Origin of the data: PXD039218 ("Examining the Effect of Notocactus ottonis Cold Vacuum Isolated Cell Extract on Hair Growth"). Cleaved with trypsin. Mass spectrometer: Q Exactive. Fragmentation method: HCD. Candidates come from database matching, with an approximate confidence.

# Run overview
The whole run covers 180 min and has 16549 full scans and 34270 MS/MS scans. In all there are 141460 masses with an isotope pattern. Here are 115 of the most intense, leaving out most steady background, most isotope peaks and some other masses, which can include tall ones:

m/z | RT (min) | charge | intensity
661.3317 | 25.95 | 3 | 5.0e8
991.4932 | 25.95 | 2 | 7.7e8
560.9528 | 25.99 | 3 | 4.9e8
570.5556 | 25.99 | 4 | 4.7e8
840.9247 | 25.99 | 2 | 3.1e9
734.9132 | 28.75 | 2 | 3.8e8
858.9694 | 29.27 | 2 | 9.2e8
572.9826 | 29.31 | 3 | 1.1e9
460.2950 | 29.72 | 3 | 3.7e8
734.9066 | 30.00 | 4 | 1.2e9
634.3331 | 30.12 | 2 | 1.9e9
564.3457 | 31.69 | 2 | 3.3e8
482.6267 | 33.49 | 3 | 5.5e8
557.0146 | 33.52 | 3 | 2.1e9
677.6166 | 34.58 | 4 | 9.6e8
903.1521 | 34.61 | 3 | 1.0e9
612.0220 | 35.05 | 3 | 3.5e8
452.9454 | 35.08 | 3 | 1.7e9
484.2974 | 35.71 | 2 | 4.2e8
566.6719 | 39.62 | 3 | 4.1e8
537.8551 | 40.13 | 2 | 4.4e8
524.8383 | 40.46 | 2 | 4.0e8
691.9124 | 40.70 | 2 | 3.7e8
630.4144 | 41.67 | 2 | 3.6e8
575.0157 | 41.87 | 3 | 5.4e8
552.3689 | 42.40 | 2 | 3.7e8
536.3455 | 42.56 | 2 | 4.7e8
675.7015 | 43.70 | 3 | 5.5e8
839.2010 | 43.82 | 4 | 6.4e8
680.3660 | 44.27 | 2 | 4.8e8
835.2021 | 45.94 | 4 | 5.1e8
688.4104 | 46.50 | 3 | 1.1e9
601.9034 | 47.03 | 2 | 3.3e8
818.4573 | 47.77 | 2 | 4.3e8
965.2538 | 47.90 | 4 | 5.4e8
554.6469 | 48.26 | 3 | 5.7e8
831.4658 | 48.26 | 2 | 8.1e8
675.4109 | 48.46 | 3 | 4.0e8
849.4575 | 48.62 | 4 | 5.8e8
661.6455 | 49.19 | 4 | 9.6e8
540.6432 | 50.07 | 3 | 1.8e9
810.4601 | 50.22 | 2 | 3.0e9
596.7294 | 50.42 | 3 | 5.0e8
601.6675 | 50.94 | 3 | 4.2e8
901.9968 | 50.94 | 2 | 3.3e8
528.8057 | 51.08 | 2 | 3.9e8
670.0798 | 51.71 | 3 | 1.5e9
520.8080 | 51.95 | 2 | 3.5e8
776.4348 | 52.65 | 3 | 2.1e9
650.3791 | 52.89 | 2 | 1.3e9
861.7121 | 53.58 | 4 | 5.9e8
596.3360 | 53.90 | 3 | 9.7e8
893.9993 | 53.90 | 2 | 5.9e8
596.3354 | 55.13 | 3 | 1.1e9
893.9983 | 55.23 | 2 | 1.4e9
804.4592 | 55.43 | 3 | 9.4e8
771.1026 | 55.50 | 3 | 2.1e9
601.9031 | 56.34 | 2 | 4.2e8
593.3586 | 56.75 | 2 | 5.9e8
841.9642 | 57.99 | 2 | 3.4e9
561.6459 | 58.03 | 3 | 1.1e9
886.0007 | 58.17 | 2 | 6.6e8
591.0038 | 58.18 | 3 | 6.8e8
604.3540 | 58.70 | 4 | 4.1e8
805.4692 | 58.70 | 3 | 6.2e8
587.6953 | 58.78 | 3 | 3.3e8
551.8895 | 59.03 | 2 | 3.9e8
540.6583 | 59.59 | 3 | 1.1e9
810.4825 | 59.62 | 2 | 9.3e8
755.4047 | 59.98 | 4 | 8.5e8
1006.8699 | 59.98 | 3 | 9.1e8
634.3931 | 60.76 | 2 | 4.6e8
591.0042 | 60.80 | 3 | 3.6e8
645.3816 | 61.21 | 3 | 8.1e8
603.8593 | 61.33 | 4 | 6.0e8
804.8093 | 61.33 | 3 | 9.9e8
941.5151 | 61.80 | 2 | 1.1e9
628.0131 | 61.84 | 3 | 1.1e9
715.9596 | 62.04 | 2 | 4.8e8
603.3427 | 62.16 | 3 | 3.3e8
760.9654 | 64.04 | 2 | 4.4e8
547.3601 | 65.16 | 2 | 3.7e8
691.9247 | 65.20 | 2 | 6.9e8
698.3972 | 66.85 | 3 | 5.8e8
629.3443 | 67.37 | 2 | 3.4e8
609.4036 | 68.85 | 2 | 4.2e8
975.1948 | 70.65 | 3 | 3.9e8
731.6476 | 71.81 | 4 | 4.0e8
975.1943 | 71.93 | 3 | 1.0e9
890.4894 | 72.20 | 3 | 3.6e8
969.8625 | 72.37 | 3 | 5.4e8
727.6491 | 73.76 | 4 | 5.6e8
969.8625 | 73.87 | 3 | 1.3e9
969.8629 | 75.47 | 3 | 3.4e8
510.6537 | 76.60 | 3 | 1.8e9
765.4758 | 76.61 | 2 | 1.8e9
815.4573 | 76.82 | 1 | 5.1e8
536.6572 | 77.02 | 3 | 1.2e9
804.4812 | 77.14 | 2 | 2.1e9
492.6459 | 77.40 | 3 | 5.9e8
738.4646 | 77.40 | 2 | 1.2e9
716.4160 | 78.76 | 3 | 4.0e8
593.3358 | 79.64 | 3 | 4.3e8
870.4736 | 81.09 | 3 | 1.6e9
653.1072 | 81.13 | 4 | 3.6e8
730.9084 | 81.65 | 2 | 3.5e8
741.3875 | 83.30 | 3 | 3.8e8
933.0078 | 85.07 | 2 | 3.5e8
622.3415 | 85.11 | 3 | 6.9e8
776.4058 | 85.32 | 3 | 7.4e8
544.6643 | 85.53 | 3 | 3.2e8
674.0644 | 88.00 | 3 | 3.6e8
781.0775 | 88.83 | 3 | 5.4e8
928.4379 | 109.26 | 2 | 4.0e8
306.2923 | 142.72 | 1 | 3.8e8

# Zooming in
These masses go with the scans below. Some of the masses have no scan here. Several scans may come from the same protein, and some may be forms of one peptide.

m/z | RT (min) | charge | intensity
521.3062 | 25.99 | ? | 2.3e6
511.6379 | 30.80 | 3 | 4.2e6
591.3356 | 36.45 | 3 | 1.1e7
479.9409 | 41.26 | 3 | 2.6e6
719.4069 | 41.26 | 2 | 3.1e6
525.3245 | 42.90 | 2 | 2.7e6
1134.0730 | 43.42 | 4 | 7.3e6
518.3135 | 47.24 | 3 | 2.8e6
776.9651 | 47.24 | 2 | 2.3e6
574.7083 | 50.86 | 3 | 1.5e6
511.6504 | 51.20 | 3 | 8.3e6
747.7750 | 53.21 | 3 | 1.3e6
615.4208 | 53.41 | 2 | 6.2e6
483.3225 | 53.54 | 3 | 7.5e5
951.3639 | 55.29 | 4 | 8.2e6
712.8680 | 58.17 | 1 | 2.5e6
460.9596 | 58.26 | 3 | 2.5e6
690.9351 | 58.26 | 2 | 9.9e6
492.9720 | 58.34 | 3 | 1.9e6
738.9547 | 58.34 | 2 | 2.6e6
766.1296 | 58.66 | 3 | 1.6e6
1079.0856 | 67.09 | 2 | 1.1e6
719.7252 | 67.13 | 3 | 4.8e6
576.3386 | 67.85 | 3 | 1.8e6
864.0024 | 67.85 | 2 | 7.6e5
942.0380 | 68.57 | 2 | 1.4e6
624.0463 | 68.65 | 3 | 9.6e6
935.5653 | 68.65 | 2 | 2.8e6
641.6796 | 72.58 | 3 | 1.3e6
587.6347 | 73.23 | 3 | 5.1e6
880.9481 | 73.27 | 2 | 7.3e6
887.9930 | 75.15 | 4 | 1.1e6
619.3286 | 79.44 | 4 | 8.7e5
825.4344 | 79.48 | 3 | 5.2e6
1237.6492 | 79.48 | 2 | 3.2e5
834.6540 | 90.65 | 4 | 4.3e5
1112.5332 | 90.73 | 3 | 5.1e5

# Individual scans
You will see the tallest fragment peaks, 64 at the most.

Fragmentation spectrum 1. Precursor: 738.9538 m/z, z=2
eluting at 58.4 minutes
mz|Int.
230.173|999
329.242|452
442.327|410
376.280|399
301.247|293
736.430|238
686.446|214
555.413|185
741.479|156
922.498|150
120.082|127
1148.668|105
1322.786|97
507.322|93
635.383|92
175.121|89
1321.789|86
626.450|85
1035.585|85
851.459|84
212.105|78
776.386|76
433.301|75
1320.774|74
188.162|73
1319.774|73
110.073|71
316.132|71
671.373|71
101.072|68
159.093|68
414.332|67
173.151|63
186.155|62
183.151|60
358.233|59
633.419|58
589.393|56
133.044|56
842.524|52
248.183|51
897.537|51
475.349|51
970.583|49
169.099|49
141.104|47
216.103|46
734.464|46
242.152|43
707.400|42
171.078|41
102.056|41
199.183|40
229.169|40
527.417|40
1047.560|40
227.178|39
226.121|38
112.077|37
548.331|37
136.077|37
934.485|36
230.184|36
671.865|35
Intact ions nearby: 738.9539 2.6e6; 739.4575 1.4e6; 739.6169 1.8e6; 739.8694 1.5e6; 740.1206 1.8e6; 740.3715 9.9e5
Ions assigned:
  101.072 Q immonium
  199.183 LI-CO internal
  227.178 LI internal
  230.173 whole tag
  301.247 a1
  329.242 b1
  376.280 y1
  414.332 a2
  442.327 b2
  507.322 y2
  527.417 a3
  555.413 b3
  626.450 b4
  635.383 y3
  736.430 y4
  741.479 b5
  842.524 b6
  851.459 y5
  922.498 y6
  970.583 b7
  1035.585 y7
  1148.668 y8
Candidate sequences:
1) [+229.1629]-VLIADTQMK[+229.1629]: almost certain
From: Titin (Ttn, A2ASS6, Mus musculus)

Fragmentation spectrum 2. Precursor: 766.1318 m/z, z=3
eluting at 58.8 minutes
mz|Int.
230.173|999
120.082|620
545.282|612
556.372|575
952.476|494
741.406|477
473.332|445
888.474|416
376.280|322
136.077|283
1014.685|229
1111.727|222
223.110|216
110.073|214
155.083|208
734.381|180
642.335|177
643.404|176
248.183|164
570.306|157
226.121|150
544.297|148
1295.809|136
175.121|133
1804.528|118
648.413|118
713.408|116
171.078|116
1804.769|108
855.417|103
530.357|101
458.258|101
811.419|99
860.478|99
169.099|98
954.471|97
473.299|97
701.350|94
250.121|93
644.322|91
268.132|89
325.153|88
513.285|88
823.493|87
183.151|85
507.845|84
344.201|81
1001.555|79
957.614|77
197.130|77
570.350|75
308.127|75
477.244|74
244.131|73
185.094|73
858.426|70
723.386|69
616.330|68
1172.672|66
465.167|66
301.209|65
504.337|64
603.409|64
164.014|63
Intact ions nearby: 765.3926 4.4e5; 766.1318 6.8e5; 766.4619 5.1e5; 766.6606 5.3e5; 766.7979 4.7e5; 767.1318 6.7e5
Ions assigned:
  120.082 F immonium
  185.094 PS internal
  197.130 PV internal
  230.173 whole tag
  301.209 b1
  344.201 PVF internal
  376.280 y1
  473.332 y2
  507.845 y5^2+
  545.282 b3
  556.372 y6^2+
  642.335 b4
  648.413 y8^2+
  713.408 a5
  723.386 b5-H2O
  741.406 b5
  823.493 PSPPSK[+229.1629] internal
  860.478 a6
  888.474 b6
  1001.555 b7
  1014.685 y5
  1111.727 y6
  1295.809 y8
Candidate sequences:
1) [+229.1629]-AEDPVFLPSPPSK[+229.1629]PK[+229.1629]: almost certain
From: Titin (Ttn, A2ASS6, Mus musculus)

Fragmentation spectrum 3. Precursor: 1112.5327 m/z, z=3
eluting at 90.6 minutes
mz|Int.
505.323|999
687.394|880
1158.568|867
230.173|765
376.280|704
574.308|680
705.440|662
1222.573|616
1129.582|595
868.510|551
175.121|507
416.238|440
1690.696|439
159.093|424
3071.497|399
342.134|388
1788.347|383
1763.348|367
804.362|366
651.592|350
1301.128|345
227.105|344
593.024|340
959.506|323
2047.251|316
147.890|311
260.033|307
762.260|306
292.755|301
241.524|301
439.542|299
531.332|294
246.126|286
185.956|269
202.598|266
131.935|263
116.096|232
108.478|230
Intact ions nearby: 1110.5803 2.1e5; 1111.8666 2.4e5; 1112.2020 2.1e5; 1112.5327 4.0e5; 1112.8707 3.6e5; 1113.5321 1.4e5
Ions assigned:
  159.093 W immonium
  230.173 whole tag
  342.134 PED internal
  376.280 y1
  416.238 b2
  505.323 y2
  574.308 b4
  687.394 b5
  705.440 y4
  868.510 y5
  1129.582 y7
  1158.568 b9-CH4SO
  1222.573 b9
Candidate sequences:
1) [+229.1629]-ADSAIM[+15.9949]SWDIPEDDGGGEITC[+57.0215]YSIEK[+229.1629] via the M+2 peak: highly likely
From: Titin (Ttn, A2ASS6, Mus musculus)

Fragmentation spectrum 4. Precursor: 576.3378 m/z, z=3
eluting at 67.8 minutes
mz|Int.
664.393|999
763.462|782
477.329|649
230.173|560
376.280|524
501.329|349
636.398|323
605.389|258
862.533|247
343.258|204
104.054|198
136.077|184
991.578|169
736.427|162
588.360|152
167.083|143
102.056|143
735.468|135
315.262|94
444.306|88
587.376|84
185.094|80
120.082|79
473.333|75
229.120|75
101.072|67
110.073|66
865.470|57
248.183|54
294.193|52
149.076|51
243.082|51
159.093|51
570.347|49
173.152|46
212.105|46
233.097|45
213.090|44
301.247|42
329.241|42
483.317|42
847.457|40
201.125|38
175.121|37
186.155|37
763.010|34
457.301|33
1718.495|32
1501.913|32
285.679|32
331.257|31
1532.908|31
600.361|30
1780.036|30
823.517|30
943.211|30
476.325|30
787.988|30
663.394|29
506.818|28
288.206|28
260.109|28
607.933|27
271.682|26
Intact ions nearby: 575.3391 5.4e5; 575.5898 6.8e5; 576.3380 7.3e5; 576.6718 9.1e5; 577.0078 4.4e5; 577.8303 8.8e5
Ions assigned:
  101.072 Q immonium
  102.056 E immonium
  104.054 M immonium
  136.077 Y immonium
  201.125 VE-CO internal
  229.120 VE internal
  230.173 whole tag
  260.109 MQ internal
  294.193 y3-H2O^2+
  315.262 a1
  343.258 b1
  376.280 y1
  444.306 b2
  473.333 a3
  477.329 y2
  483.317 b3-H2O
  501.329 b3
  587.376 y3-H2O
  588.360 y3-NH3
  605.389 y3
  636.398 a4
  664.393 b4
  735.468 a5
  736.427 y4
  763.462 b5
  847.457 y5-H2O
  862.533 b6
  865.470 y5
  991.578 b7
Candidate sequences:
1) [+229.1629]-ITGYVVEMQTK[+229.1629]: almost certain
From: Titin (Ttn, A2ASS6, Mus musculus)

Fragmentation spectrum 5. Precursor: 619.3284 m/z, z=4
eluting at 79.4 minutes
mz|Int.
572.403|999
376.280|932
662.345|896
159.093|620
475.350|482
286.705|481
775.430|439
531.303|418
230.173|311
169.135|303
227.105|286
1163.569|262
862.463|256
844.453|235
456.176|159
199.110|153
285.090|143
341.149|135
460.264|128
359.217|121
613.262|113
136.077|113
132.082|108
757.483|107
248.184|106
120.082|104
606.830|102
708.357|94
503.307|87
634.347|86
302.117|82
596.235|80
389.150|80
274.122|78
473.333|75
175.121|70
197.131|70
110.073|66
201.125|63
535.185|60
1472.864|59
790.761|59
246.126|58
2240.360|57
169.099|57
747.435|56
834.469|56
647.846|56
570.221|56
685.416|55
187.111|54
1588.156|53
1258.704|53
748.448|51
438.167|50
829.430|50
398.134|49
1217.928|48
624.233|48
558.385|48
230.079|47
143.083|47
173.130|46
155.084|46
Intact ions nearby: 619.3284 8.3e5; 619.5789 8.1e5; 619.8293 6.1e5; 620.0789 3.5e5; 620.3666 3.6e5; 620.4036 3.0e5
Ions assigned:
  159.093 W immonium
  169.099 AP internal
  169.135 VP-CO internal
  173.130 LS-CO internal
  197.131 VP internal
  199.110 PE-CO internal
  201.125 LS internal
  227.105 PE internal
  230.079 ND internal
  230.173 whole tag
  246.126 SW-CO internal
  274.122 SW internal
  286.705 y3^2+
  302.117 WD internal
  341.149 PEN internal
  359.217 b1
  376.280 y1
  389.150 SWD internal
  456.176 PEND internal
  460.264 b2
  475.350 y2
  503.307 a3
  531.303 b3
  570.221 PENDGG internal
  572.403 y3
  606.830 y10^2+
  634.347 a4
  662.345 b4
  747.435 a5
  757.483 y6
  775.430 b5
  834.469 a6
  844.453 b6-H2O
  862.463 b6
  1163.569 b8
Candidate sequences:
1) [+229.1629]-ETAMLSWDVPENDGGAPVK[+229.1629]: almost certain
From: Titin (Ttn, A2ASS6, Mus musculus)

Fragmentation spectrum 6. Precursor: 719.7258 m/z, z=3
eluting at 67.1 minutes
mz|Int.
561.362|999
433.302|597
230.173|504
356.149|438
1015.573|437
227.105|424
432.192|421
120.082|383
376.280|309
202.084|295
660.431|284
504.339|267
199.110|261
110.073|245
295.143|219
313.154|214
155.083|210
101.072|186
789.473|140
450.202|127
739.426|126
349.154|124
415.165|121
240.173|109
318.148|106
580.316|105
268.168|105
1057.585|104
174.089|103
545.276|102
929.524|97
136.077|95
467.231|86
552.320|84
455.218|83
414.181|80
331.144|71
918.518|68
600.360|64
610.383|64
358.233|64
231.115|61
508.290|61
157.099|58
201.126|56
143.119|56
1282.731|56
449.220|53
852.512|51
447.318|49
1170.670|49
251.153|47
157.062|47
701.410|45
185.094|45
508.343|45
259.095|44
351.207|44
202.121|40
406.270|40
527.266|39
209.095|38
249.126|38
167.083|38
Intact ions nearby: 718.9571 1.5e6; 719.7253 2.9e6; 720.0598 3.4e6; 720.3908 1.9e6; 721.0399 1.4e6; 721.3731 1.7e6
Ions assigned:
  101.072 Q immonium
  120.082 F immonium
  155.083 PG internal
  157.099 VG internal
  167.083 PS-H2O internal
  174.089 a2
  185.094 PS internal
  199.110 PE-CO internal
  202.084 b2
  209.095 PE-H2O internal
  227.105 PE internal
  230.173 whole tag
  231.115 FT-H2O internal
  249.126 FT internal
  259.095 EE internal
  268.168 PGI internal
  295.143 PSQ-H2O internal
  313.154 PSQ internal
  331.144 b3-H2O
  349.154 b3
  356.149 PEE internal
  376.280 y1
  432.192 b4-H2O
  433.302 y2
  450.202 b4
  455.218 PEEV internal
  467.231 PSQPG internal
  504.339 y3
  508.290 y8^2+
  545.276 b5-H2O
  561.362 y4
  580.316 PSQPGI internal
  660.431 y5
  789.473 y6
  918.518 y7
  1015.573 y8
  1282.731 y11
Candidate sequences:
1) NSFTIPSQPGIPEEVGAGK[+229.1629]: almost certain
From: Titin (Ttn, A2ASS6, Mus musculus)

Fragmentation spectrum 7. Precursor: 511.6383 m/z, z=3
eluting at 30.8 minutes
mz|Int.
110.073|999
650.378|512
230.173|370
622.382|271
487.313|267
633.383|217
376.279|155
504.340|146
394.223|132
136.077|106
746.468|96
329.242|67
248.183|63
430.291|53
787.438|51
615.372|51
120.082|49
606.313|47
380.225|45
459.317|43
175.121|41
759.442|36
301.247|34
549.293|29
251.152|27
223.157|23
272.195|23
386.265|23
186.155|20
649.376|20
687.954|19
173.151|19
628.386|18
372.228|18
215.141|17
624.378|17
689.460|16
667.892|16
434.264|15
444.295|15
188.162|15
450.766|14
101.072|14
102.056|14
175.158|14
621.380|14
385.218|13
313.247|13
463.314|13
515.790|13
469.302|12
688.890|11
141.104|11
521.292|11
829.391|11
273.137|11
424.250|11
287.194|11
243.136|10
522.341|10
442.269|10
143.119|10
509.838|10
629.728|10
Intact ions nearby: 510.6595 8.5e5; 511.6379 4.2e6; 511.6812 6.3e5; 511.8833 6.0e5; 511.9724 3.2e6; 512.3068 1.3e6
Ions assigned:
  101.072 Q immonium
  102.056 E immonium
  110.073 H immonium
  136.077 Y immonium
  215.141 LE-CO internal
  223.157 HL-CO internal
  230.173 whole tag
  243.136 LE internal
  251.152 HL internal
  301.247 a1
  329.242 b1
  376.279 y1
  385.218 b5-H2O^2+
  394.223 b5^2+
  430.291 b2
  442.269 y5^2+
  450.766 b6^2+
  459.317 a3
  469.302 b3-H2O
  487.313 b3
  504.340 y2
  615.372 y3-H2O
  622.382 a4
  633.383 y3
  650.378 b4
  746.468 y4
  759.442 a5
  787.438 b5
Candidate sequences:
1) [+229.1629]-VTGYHLEQK[+229.1629]: almost certain
From: Titin (Ttn, A2ASS6, Mus musculus)

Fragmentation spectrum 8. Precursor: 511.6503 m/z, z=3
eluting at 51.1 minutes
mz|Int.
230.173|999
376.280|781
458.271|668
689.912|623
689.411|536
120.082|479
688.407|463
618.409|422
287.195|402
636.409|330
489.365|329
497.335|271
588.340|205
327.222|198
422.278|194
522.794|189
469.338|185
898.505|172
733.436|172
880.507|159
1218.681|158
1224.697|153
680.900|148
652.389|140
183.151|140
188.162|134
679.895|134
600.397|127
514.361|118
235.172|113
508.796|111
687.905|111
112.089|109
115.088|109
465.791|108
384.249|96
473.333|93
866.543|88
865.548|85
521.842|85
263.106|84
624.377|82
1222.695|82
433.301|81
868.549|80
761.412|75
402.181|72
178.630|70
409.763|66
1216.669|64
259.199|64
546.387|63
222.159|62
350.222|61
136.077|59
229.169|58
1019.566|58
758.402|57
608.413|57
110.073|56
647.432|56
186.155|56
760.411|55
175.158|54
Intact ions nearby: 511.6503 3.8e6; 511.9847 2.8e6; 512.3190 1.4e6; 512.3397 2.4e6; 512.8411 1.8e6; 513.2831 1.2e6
Ions assigned:
  112.089 R-NH3 immonium
  120.082 F immonium
  230.173 whole tag
  259.199 a1
  263.106 FD internal
  287.195 b1
  327.222 b4^2+
  376.280 y1
  384.249 b2
  458.271 b6^2+
  469.338 a3
  489.365 y2
  497.335 b3
  522.794 b7^2+
  600.397 y3-H2O
  618.409 y3
  636.409 b4-NH3
  733.436 y4
  880.507 y5
  898.505 b6-NH3
Candidate sequences:
1) [+229.1629]-GPIRFDEIK[+229.1629]: almost certain
From: Titin (Ttn, A2ASS6, Mus musculus)

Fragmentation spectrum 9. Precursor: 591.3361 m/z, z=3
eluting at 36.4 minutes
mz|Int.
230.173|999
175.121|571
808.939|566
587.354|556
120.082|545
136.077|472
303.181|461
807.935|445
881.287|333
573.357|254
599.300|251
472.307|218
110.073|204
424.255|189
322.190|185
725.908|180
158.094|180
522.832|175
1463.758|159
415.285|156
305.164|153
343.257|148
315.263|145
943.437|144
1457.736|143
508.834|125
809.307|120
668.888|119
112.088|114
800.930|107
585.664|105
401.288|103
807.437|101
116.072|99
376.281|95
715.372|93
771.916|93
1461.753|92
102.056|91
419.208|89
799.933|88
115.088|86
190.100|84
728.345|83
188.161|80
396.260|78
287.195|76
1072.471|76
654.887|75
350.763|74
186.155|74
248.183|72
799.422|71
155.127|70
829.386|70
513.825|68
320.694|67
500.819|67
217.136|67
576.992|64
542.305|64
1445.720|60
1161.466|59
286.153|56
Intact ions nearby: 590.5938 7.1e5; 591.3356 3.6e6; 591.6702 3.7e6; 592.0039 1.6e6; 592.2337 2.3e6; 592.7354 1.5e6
Ions assigned:
  102.056 E immonium
  112.088 R-NH3 immonium
  120.082 F immonium
  136.077 Y immonium
  158.094 y1-NH3
  175.121 y1
  230.173 whole tag
  305.164 y2-NH3
  315.263 a1
  322.190 y2
  343.257 b1
  350.763 b2^2+
  415.285 b3^2+
  419.208 y3-NH3
  472.307 b4^2+
  513.825 b5-H2O^2+
  522.832 b5^2+
  585.664 precursor-NH3^3+
  587.354 b6^2+
  599.300 y4
  668.888 b7^2+
  715.372 y9^2+
  725.908 b8^2+
  728.345 y5
  829.386 y6
  943.437 y7
  1072.471 y8
Candidate sequences:
1) [+229.1629]-LK[+229.1629]ENTEYNFR: almost certain
From: Titin (Ttn, A2ASS6, Mus musculus)

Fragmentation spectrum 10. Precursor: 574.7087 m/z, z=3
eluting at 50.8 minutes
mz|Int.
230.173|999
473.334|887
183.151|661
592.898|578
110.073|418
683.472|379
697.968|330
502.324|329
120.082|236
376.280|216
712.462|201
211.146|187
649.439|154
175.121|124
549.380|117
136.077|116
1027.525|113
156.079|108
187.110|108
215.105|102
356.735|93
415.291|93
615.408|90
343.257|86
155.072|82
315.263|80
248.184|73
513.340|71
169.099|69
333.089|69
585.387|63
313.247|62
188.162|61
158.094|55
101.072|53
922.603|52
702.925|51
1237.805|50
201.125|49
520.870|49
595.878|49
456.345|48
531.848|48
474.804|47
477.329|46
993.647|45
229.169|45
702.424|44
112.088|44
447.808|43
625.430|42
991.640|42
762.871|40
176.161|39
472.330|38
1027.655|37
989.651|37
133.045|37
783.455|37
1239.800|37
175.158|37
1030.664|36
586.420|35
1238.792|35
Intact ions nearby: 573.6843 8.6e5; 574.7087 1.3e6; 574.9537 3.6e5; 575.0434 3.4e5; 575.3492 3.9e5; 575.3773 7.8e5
Ions assigned:
  187.110 a2
  215.105 b2
  230.173 whole tag
  376.280 y1
  473.334 y2
  502.324 SGK[+229.1629] internal
  520.870 y5^2+
  549.380 y6^2+
  586.420 y3
  592.898 y7^2+
  615.408 ISGK[+229.1629] internal
  625.430 GK[+229.1629]PL internal
  649.439 y8^2+
  683.472 y4
  697.968 y9^2+
  712.462 PISGK[+229.1629] internal
Candidate sequences:
1) VDIPISGK[+229.1629]PLPK[+229.1629]: almost certain
From: Titin (Ttn, A2ASS6, Mus musculus)

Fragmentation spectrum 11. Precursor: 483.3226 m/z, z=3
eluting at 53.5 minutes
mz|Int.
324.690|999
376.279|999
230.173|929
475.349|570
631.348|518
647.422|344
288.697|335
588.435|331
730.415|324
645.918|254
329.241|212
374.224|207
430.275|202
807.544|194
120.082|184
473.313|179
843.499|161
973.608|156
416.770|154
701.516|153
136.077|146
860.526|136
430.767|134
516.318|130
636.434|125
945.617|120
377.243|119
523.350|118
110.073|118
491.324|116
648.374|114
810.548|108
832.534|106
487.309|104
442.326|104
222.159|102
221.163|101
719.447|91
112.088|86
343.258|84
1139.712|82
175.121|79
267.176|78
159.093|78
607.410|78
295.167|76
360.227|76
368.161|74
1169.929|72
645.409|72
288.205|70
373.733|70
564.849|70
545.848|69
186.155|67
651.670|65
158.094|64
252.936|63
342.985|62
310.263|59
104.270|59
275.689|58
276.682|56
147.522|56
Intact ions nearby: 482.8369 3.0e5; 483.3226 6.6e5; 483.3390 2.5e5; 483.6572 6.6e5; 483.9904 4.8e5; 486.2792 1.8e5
Ions assigned:
  112.088 R-NH3 immonium
  120.082 F immonium
  230.173 whole tag
  267.176 b2^2+
  324.690 b3^2+
  374.224 b4^2+
  376.279 y1
  377.243 b1
  430.767 b5^2+
  475.349 y2
  487.309 b6^2+
  516.318 b2-NH3
  588.435 y3
  631.348 b3-NH3
  648.374 b3
  701.516 y4
  730.415 b4-NH3
  832.534 a5
  843.499 b5-NH3
  860.526 b5
  945.617 a6
  973.608 b6
Candidate sequences:
1) [+229.1629]-FRDVIIVK[+229.1629]: almost certain
From: Titin (Ttn, A2ASS6, Mus musculus)

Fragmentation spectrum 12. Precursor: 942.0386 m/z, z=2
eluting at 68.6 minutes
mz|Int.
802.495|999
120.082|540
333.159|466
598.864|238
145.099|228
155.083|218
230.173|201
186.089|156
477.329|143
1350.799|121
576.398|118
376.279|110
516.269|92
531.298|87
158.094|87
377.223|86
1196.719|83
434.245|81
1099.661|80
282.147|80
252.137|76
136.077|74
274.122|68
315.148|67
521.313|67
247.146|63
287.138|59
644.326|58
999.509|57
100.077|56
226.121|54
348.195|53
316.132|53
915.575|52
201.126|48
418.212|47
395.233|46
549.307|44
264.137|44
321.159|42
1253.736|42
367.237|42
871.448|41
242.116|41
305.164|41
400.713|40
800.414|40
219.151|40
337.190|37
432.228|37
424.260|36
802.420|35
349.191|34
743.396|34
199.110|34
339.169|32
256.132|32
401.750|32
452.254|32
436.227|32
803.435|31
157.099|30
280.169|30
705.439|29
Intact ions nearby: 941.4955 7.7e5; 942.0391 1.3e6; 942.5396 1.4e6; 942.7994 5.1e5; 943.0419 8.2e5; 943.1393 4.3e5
Ions assigned:
  120.082 F immonium
  155.083 PG internal
  158.094 a2
  186.089 b2
  199.110 TP internal
  201.126 VT internal
  219.151 FV-CO internal
  230.173 whole tag
  247.146 FV internal
  252.137 PGP internal
  256.132 TPG internal
  264.137 PPS-H2O internal
  282.147 PPS internal
  305.164 a3
  315.148 b3-H2O
  316.132 b3-NH3
  333.159 b3
  339.169 GPPS internal
  348.195 FVT internal
  349.191 PGPP internal
  376.279 y1
  395.233 PPSI internal
  432.228 b4
  436.227 PGPPS internal
  477.329 y2
  549.307 PGPPSI internal
  576.398 y3
  598.864 y9^2+
  705.439 y4
  802.495 y5
  915.575 y6
  1099.661 y8
  1196.719 y9
  1253.736 y10
  1350.799 y11
Candidate sequences:
1) NAFVTPGPPSIPEVTK[+229.1629]: almost certain
From: Titin (Ttn, A2ASS6, Mus musculus)

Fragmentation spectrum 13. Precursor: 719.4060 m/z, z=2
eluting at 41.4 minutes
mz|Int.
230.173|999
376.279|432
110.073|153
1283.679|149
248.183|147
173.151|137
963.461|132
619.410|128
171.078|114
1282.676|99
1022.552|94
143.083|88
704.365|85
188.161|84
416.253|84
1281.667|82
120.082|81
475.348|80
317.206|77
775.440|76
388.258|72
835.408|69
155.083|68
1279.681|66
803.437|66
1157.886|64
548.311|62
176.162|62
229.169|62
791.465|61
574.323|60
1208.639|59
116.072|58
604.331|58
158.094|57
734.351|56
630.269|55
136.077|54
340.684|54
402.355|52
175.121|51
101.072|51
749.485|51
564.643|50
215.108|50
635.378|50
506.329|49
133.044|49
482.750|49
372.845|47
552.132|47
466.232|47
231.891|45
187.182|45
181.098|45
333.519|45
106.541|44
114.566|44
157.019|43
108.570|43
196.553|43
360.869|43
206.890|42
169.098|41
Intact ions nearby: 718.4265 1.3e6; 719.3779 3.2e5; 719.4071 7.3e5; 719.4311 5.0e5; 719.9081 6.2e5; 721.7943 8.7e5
Ions assigned:
  101.072 Q immonium
  133.044 C(cam) immonium
  230.173 whole tag
  376.279 y1
  388.258 a1
  416.253 b1
  475.348 y2
  574.323 b3
  734.351 b4
  835.408 b5
  963.461 b6
  1022.552 y7
Candidate sequences:
1) [+229.1629]-WSAC[+57.0215]TQVK[+229.1629]: almost certain
From: Titin (Ttn, A2ASS6, Mus musculus)

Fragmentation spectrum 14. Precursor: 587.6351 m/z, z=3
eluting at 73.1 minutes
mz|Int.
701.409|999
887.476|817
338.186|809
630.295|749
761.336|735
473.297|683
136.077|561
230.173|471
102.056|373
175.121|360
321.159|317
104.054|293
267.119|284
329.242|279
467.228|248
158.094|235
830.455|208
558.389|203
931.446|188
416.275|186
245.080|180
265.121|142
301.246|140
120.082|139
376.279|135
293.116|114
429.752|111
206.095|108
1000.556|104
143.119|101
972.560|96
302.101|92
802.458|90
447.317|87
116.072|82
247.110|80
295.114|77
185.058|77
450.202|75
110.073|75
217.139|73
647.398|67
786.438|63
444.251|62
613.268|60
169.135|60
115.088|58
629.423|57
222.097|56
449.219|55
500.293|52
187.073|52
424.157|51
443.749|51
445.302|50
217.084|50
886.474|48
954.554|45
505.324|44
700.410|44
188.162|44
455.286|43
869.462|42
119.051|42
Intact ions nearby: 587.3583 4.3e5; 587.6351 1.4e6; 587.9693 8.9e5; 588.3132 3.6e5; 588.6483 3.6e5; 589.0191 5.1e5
Ions assigned:
  102.056 E immonium
  104.054 M immonium
  136.077 Y immonium
  158.094 y1-NH3
  175.121 y1
  187.073 EG internal
  217.084 DE-CO internal
  230.173 whole tag
  245.080 DE internal
  265.121 YE-CO internal
  267.119 MY-CO internal
  293.116 YE internal
  295.114 MY internal
  301.246 a1
  302.101 DEG internal
  321.159 y2-NH3
  329.242 b1
  338.186 y2
  416.275 b2
  424.157 MYE internal
  445.302 a3
  449.219 y3-H2O
  450.202 y3-NH3
  455.286 b3-H2O
  467.228 y3
  473.297 b3
  613.268 y4-NH3
  630.295 y4
  701.409 b5
  761.336 y5
  802.458 a6
  830.455 b6
  869.462 b7-H2O
  887.476 b7
  931.446 y7
  972.560 a8
  1000.556 b8
Candidate sequences:
1) [+229.1629]-VSGLDEGLMYEYR: almost certain
From: Titin (Ttn, A2ASS6, Mus musculus)

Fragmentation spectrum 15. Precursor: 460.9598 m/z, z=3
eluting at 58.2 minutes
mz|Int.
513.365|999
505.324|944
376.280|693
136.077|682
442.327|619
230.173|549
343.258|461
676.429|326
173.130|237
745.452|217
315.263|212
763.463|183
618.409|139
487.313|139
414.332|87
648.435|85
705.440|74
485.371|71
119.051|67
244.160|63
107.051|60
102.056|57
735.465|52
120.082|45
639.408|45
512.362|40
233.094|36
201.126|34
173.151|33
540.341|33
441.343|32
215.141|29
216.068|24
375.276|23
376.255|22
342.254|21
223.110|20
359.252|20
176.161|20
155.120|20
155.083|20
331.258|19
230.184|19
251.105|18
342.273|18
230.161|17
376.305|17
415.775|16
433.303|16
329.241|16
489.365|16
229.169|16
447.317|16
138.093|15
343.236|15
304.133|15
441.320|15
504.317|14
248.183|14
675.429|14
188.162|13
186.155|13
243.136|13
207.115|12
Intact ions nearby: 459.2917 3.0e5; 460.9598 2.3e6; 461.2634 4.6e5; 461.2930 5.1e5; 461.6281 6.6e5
Ions assigned:
  102.056 E immonium
  136.077 Y immonium
  173.130 SI-CO internal
  201.126 SI internal
  215.141 IE-CO internal
  223.110 YS-CO internal
  230.173 whole tag
  233.094 YS-H2O internal
  243.136 IE internal
  244.160 y2-H2O^2+
  251.105 YS internal
  315.263 a1
  343.258 b1
  359.252 y1-NH3
  376.280 y1
  414.332 a2
  442.327 b2
  485.371 a3
  487.313 y2-H2O
  505.324 y2
  513.365 b3
  618.409 y3
  648.435 a4
  676.429 b4
  705.440 y4
  735.465 a5
  745.452 b5-H2O
  763.463 b5
Candidate sequences:
1) [+229.1629]-IVAYSIEK[+229.1629]: almost certain
From: Titin (Ttn, A2ASS6, Mus musculus)

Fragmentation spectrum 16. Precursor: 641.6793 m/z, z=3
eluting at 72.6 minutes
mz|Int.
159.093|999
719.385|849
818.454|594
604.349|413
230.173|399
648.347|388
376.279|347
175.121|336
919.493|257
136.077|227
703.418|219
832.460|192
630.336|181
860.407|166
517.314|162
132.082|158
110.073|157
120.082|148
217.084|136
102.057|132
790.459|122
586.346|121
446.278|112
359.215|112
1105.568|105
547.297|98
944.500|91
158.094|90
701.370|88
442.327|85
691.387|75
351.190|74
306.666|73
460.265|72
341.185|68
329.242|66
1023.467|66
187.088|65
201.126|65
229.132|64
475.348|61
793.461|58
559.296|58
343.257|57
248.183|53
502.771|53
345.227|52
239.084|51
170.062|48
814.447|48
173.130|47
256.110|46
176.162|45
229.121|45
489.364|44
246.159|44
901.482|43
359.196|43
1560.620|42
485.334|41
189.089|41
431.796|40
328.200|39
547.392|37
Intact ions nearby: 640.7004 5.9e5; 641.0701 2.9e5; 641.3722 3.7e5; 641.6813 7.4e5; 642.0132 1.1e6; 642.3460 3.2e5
Ions assigned:
  102.057 E immonium
  158.094 y1-NH3
  159.093 W immonium
  173.130 TV-CO internal
  175.121 y1
  189.089 TS internal
  201.126 TV internal
  217.084 SE internal
  229.121 EV internal
  229.132 y2-NH3
  230.173 whole tag
  246.159 y2
  328.200 y3-NH3
  345.227 y3
  359.196 STAV internal
  359.215 b1
  446.278 y4
  460.265 b2
  517.314 y5
  547.297 b3
  604.349 y6
  630.336 b4-H2O
  648.347 b4
  691.387 a5
  701.370 b5-H2O
  703.418 y7
  719.385 b5
  790.459 a6
  814.447 y8-H2O
  818.454 b6
  832.460 y8
  901.482 y9-H2O
  919.493 y9
  1105.568 y10
Candidate sequences:
1) [+229.1629]-ETSTAVWSEVSATVAR: almost certain
From: Titin (Ttn, A2ASS6, Mus musculus)

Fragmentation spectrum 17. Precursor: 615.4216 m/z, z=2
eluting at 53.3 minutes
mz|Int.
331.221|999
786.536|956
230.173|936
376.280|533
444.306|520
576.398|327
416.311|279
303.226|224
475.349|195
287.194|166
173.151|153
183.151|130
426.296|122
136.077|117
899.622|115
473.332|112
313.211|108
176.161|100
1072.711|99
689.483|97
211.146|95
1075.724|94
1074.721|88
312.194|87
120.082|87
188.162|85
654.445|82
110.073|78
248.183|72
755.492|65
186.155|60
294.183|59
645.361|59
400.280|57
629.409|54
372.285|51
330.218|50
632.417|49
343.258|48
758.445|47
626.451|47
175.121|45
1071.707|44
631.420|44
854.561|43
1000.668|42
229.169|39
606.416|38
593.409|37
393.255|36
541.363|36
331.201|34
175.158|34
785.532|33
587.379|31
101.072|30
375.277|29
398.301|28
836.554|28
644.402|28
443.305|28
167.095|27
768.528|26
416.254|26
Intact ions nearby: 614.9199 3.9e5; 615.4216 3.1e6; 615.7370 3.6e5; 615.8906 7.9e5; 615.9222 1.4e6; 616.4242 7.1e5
Ions assigned:
  183.151 IP-CO internal
  211.146 IP internal
  230.173 whole tag
  294.183 PIT-H2O internal
  303.226 a1
  312.194 PIT internal
  331.221 b1
  376.280 y1
  416.311 a2
  426.296 b2-H2O
  444.306 b2
  475.349 y2
  541.363 b3
  576.398 y3
  606.416 precursor-H2O^2+
  626.451 a4
  654.445 b4
  689.483 y4
  755.492 b5
  768.528 y5-H2O
  786.536 y5
  836.554 b6-H2O
  854.561 b6
  899.622 y6
Candidate sequences:
1) [+229.1629]-TIPITVK[+229.1629]: almost certain
From: Titin (Ttn, A2ASS6, Mus musculus)

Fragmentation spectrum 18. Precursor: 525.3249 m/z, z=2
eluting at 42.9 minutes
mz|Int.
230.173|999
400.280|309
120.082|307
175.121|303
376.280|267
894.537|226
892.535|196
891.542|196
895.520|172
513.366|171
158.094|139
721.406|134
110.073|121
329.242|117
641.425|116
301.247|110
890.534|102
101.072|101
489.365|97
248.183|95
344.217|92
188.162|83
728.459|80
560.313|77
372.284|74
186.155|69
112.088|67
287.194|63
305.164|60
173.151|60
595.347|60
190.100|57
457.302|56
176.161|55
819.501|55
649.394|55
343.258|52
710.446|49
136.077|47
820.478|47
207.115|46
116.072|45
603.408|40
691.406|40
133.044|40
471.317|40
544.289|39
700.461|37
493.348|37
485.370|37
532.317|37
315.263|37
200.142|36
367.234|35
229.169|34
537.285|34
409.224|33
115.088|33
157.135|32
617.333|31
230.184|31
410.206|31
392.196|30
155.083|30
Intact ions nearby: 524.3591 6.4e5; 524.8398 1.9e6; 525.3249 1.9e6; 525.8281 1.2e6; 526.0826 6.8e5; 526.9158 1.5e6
Ions assigned:
  101.072 Q immonium
  112.088 R-NH3 immonium
  120.082 F immonium
  158.094 y1-NH3
  175.121 y1
  230.173 whole tag
  301.247 a1
  305.164 y2-NH3
  329.242 b1
  372.284 a2
  392.196 y3-NH3
  400.280 b2
  409.224 y3
  485.370 a3
  513.366 b3
  537.285 y4
  641.425 b4
  700.461 a5
  710.446 b5-H2O
  721.406 y6
  728.459 b5
Candidate sequences:
1) [+229.1629]-VAIQSFR: almost certain
From: Titin (Ttn, A2ASS6, Mus musculus)

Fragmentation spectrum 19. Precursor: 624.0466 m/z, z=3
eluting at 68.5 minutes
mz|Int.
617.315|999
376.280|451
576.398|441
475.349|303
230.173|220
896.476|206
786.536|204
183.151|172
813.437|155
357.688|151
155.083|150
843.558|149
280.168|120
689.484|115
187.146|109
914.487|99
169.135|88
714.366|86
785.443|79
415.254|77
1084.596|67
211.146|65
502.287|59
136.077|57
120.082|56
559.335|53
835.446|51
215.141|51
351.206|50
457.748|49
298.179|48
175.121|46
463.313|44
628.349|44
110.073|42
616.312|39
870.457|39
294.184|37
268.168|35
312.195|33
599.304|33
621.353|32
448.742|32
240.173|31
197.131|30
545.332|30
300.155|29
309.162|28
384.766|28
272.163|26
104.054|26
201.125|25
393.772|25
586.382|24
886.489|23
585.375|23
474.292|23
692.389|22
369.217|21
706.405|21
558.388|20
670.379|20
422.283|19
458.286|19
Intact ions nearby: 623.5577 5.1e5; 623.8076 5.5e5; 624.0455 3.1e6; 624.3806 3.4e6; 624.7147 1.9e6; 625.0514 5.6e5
Ions assigned:
  155.083 GP internal
  169.135 PV-CO internal
  183.151 PL-CO internal
  187.146 TI-CO internal
  197.131 PV internal
  201.125 VT internal
  211.146 PL internal
  215.141 TI internal
  230.173 whole tag
  268.168 IGP internal
  272.163 TIG internal
  280.168 PVT-H2O internal
  294.184 PLT-H2O internal
  298.179 PVT internal
  312.195 PLT internal
  369.217 TIGP internal
  376.280 y1
  384.766 y5-H2O^2+
  393.772 y5^2+
  415.254 b2
  422.283 y6^2+
  474.292 a3
  475.349 y2
  502.287 b3
  558.388 y3-H2O
  576.398 y3
  599.304 b4-H2O
  617.315 b4
  689.484 y4
  714.366 b5
  785.443 a6
  786.536 y5
  813.437 b6
  843.558 y6
  886.489 a7
  896.476 b7-H2O
  914.487 b7
  1084.596 b9
Candidate sequences:
1) [+229.1629]-GQSDPVTIGPLTVK[+229.1629]: almost certain
From: Titin (Ttn, A2ASS6, Mus musculus)

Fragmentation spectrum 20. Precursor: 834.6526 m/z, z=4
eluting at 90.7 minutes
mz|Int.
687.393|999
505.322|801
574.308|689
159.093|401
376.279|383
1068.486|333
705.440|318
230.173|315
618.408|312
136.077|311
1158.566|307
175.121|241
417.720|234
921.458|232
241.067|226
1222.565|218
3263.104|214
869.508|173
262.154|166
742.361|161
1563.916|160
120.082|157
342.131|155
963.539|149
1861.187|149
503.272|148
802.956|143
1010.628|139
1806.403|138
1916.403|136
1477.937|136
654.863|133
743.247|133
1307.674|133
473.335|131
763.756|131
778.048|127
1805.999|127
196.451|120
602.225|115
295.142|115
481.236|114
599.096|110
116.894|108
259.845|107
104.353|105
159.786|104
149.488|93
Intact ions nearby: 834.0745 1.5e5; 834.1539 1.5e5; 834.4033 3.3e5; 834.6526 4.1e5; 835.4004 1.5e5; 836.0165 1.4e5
Ions assigned:
  136.077 Y immonium
  159.093 W immonium
  230.173 whole tag
  342.131 PED internal
  376.279 y1
  503.272 b3
  505.322 y2
  574.308 b4
  618.408 y3
  687.393 b5
  705.440 y4
  921.458 b7
  1158.566 b9-CH4SO
  1222.565 b9
Candidate sequences:
1) [+229.1629]-ADSAIM[+15.9949]SWDIPEDDGGGEITC[+57.0215]YSIEK[+229.1629] via the M+2 peak: highly likely
From: Titin (Ttn, A2ASS6, Mus musculus)

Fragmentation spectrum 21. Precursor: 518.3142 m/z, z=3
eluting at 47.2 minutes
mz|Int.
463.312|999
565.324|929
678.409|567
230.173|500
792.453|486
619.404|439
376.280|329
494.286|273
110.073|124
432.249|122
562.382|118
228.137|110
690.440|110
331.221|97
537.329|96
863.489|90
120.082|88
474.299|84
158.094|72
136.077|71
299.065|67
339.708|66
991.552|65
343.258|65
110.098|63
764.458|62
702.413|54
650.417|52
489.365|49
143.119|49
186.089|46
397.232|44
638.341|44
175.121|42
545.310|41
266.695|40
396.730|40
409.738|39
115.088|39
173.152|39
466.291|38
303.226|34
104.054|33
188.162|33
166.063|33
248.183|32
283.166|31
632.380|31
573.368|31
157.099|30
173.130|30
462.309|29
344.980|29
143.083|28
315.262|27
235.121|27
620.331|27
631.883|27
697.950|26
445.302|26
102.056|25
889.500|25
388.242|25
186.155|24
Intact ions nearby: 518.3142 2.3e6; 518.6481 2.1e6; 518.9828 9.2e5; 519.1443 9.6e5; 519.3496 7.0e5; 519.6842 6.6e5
Ions assigned:
  115.088 AA-CO internal
  136.077 Y immonium
  143.083 AA internal
  157.099 GV internal
  158.094 NA-CO internal
  186.089 NA internal
  228.137 LN internal
  230.173 whole tag
  303.226 a1
  331.221 b1
  376.280 y1
  445.302 y2-H2O
  463.312 y2
  466.291 a2
  494.286 b2
  537.329 a3
  562.382 y3
  565.324 b3
  619.404 y4
  650.417 a4
  678.409 b4
  690.440 y5
  764.458 a5
  792.453 b5
  863.489 b6
  991.552 b8
Candidate sequences:
1) [+229.1629]-TYALNAAGVSK[+229.1629]: almost certain
From: Titin (Ttn, A2ASS6, Mus musculus)

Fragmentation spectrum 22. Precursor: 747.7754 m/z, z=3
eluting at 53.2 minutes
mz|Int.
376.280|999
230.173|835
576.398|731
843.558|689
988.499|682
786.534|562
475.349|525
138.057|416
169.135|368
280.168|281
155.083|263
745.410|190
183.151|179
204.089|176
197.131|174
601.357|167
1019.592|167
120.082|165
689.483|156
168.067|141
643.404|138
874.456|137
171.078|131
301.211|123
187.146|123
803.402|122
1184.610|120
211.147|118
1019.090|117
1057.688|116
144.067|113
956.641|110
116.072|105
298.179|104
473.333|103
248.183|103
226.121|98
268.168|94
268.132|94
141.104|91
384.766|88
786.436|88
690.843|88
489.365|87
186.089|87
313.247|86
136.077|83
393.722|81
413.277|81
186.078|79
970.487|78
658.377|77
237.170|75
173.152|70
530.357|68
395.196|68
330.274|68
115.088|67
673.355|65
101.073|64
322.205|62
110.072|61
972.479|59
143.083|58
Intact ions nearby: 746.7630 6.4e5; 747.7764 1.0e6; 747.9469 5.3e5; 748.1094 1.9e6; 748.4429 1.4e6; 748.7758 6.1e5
Relative to scan 19, the neutral mass is about 371.19 Da heavier. The peaks in common include that scan's y1, y2, y3, y4, y5 and y6. Shifted by that mass: that scan's b2 to 786.436 (b5 here), b4 to 988.499 (b7 here), b6 to 1184.610 (b9 here).
Ions assigned:
  101.073 Q immonium
  155.083 GP internal
  169.135 PV-CO internal
  183.151 PL-CO internal
  186.089 GQ internal
  197.131 PV internal
  211.147 PL internal
  230.173 whole tag
  268.168 IGP internal
  280.168 PVT-H2O internal
  298.179 PVT internal
  376.280 y1
  384.766 y5-H2O^2+
  393.722 b5^2+
  413.277 y6-H2O^2+
  475.349 y2
  576.398 y3
  601.357 b3
  658.377 b4
  689.483 y4
  786.436 b5
  786.534 y5
  843.558 y6
  956.641 y7
  970.487 b7-H2O
  988.499 b7
  1057.688 y8
  1184.610 b9
Candidate sequences:
1) NEK[+229.1629]GQSDPVTIGPLTVK[+229.1629]: almost certain
From: Titin (Ttn, A2ASS6, Mus musculus)

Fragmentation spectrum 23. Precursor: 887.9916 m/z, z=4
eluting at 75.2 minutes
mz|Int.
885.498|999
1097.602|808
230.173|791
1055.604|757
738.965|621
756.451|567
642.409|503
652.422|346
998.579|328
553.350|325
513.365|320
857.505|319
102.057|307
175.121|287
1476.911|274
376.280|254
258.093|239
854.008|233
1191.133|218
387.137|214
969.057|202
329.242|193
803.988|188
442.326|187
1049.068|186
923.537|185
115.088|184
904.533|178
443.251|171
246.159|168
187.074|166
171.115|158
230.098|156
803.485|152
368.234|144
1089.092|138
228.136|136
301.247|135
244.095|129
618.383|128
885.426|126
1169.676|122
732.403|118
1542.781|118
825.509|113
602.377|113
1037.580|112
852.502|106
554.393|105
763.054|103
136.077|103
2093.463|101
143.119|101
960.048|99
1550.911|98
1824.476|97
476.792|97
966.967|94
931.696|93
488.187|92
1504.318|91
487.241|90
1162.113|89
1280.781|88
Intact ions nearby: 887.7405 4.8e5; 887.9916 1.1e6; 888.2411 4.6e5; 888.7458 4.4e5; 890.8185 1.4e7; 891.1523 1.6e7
Ions assigned:
  102.057 E immonium
  143.119 IG-CO internal
  171.115 IG internal
  175.121 y1
  187.074 GE internal
  228.136 GIG internal
  230.098 PC[+57.0215]-CO internal
  230.173 whole tag
  244.095 EN internal
  258.093 PC[+57.0215] internal
  301.247 a1
  329.242 b1
  368.234 y3-NH3
  387.137 EPC[+57.0215] internal
  442.326 b2
  488.187 PC[+57.0215]ET internal
  513.365 b3
  553.350 y5
  554.393 PVK[+229.1629] internal
  642.409 b4
  652.422 y6
  738.965 y12^2+
  756.451 b5
  803.485 y13^2+
  803.988 y13^2+ isotope
  825.509 PVK[+229.1629]AAE internal
  852.502 y8
  854.008 y14^2+
  857.505 a6
  885.498 b6
  904.533 y15^2+
  923.537 y9
  960.048 y16-H2O^2+
  969.057 y16^2+
  998.579 b7
  1037.580 b8-H2O
  1049.068 y17^2+
  1055.604 b8
  1089.092 y18-NH3^2+
  1097.602 y18^2+
  1162.113 y19^2+
  1280.781 y10
  1476.911 y12
Candidate sequences:
1) [+229.1629]-VLAENEIGIGEPC[+57.0215]ETTEPVK[+229.1629]AAEVPAPIR via the M+1 peak: almost certain
From: Titin (Ttn, A2ASS6, Mus musculus)

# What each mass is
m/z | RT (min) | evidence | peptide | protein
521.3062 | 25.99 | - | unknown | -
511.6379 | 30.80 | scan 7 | [+229.1629]-VTGYHLEQK[+229.1629] | Ttn
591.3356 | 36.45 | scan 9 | [+229.1629]-LK[+229.1629]ENTEYNFR | Ttn
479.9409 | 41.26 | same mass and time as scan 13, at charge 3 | [+229.1629]-WSAC[+57.0215]TQVK[+229.1629] | Ttn
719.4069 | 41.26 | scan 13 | [+229.1629]-WSAC[+57.0215]TQVK[+229.1629] | Ttn
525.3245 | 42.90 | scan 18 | [+229.1629]-VAIQSFR | Ttn
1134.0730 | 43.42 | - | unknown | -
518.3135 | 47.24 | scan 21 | [+229.1629]-TYALNAAGVSK[+229.1629] | Ttn
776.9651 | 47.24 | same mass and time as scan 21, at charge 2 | [+229.1629]-TYALNAAGVSK[+229.1629] | Ttn
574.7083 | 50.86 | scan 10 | VDIPISGK[+229.1629]PLPK[+229.1629] | Ttn
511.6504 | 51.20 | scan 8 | [+229.1629]-GPIRFDEIK[+229.1629] | Ttn
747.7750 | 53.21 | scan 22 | NEK[+229.1629]GQSDPVTIGPLTVK[+229.1629] | Ttn
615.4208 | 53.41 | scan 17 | [+229.1629]-TIPITVK[+229.1629] | Ttn
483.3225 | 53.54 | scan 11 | [+229.1629]-FRDVIIVK[+229.1629] | Ttn
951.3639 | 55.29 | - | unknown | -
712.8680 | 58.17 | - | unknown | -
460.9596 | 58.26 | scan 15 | [+229.1629]-IVAYSIEK[+229.1629] | Ttn
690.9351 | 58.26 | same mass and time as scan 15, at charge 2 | [+229.1629]-IVAYSIEK[+229.1629] | Ttn
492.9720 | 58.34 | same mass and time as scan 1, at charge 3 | [+229.1629]-VLIADTQMK[+229.1629] | Ttn
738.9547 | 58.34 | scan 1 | [+229.1629]-VLIADTQMK[+229.1629] | Ttn
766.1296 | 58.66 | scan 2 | [+229.1629]-AEDPVFLPSPPSK[+229.1629]PK[+229.1629] | Ttn
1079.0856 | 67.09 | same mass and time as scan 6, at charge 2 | NSFTIPSQPGIPEEVGAGK[+229.1629] | Ttn
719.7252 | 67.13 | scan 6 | NSFTIPSQPGIPEEVGAGK[+229.1629] | Ttn
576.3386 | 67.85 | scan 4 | [+229.1629]-ITGYVVEMQTK[+229.1629] | Ttn
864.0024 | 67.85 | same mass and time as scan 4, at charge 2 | [+229.1629]-ITGYVVEMQTK[+229.1629] | Ttn
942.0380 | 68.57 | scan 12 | NAFVTPGPPSIPEVTK[+229.1629] | Ttn
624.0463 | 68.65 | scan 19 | [+229.1629]-GQSDPVTIGPLTVK[+229.1629] | Ttn
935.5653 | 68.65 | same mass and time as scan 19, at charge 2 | [+229.1629]-GQSDPVTIGPLTVK[+229.1629] | Ttn
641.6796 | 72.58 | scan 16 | [+229.1629]-ETSTAVWSEVSATVAR | Ttn
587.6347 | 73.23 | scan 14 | [+229.1629]-VSGLDEGLMYEYR | Ttn
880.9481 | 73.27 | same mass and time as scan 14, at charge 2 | [+229.1629]-VSGLDEGLMYEYR | Ttn
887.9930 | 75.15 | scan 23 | [+229.1629]-VLAENEIGIGEPC[+57.0215]ETTEPVK[+229.1629]AAEVPAPIR via the M+1 peak | Ttn
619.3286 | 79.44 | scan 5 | [+229.1629]-ETAMLSWDVPENDGGAPVK[+229.1629] | Ttn
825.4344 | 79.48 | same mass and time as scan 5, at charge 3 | [+229.1629]-ETAMLSWDVPENDGGAPVK[+229.1629] | Ttn
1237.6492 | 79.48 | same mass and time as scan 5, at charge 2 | [+229.1629]-ETAMLSWDVPENDGGAPVK[+229.1629] | Ttn
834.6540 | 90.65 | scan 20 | [+229.1629]-ADSAIM[+15.9949]SWDIPEDDGGGEITC[+57.0215]YSIEK[+229.1629] via the M+2 peak | Ttn
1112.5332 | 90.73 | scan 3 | [+229.1629]-ADSAIM[+15.9949]SWDIPEDDGGGEITC[+57.0215]YSIEK[+229.1629] via the M+2 peak | Ttn

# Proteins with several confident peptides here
- Scans 1, 2, 3, 4, 5, 6, 7, 8, 9, 10, 11, 12, 13, 14, 15, 16, 17, 18, 19, 20, 21, 22 and 23: 22 peptides of Titin (Ttn, A2ASS6, Mus musculus). These scans cover residues 26325-26333, 26580-26586, 26857-26866, 27116-27126, 27131-27138, 27428-27449, 27584-27591, 27866-27880, 27921-27927, 28081-28099, 28285-28296, 28400-28415, 28850-28865, 29228-29256, 29328-29344, 29451-29485, 29675-29682, 30704-30714 and 31024-31042 of its 35213 residues.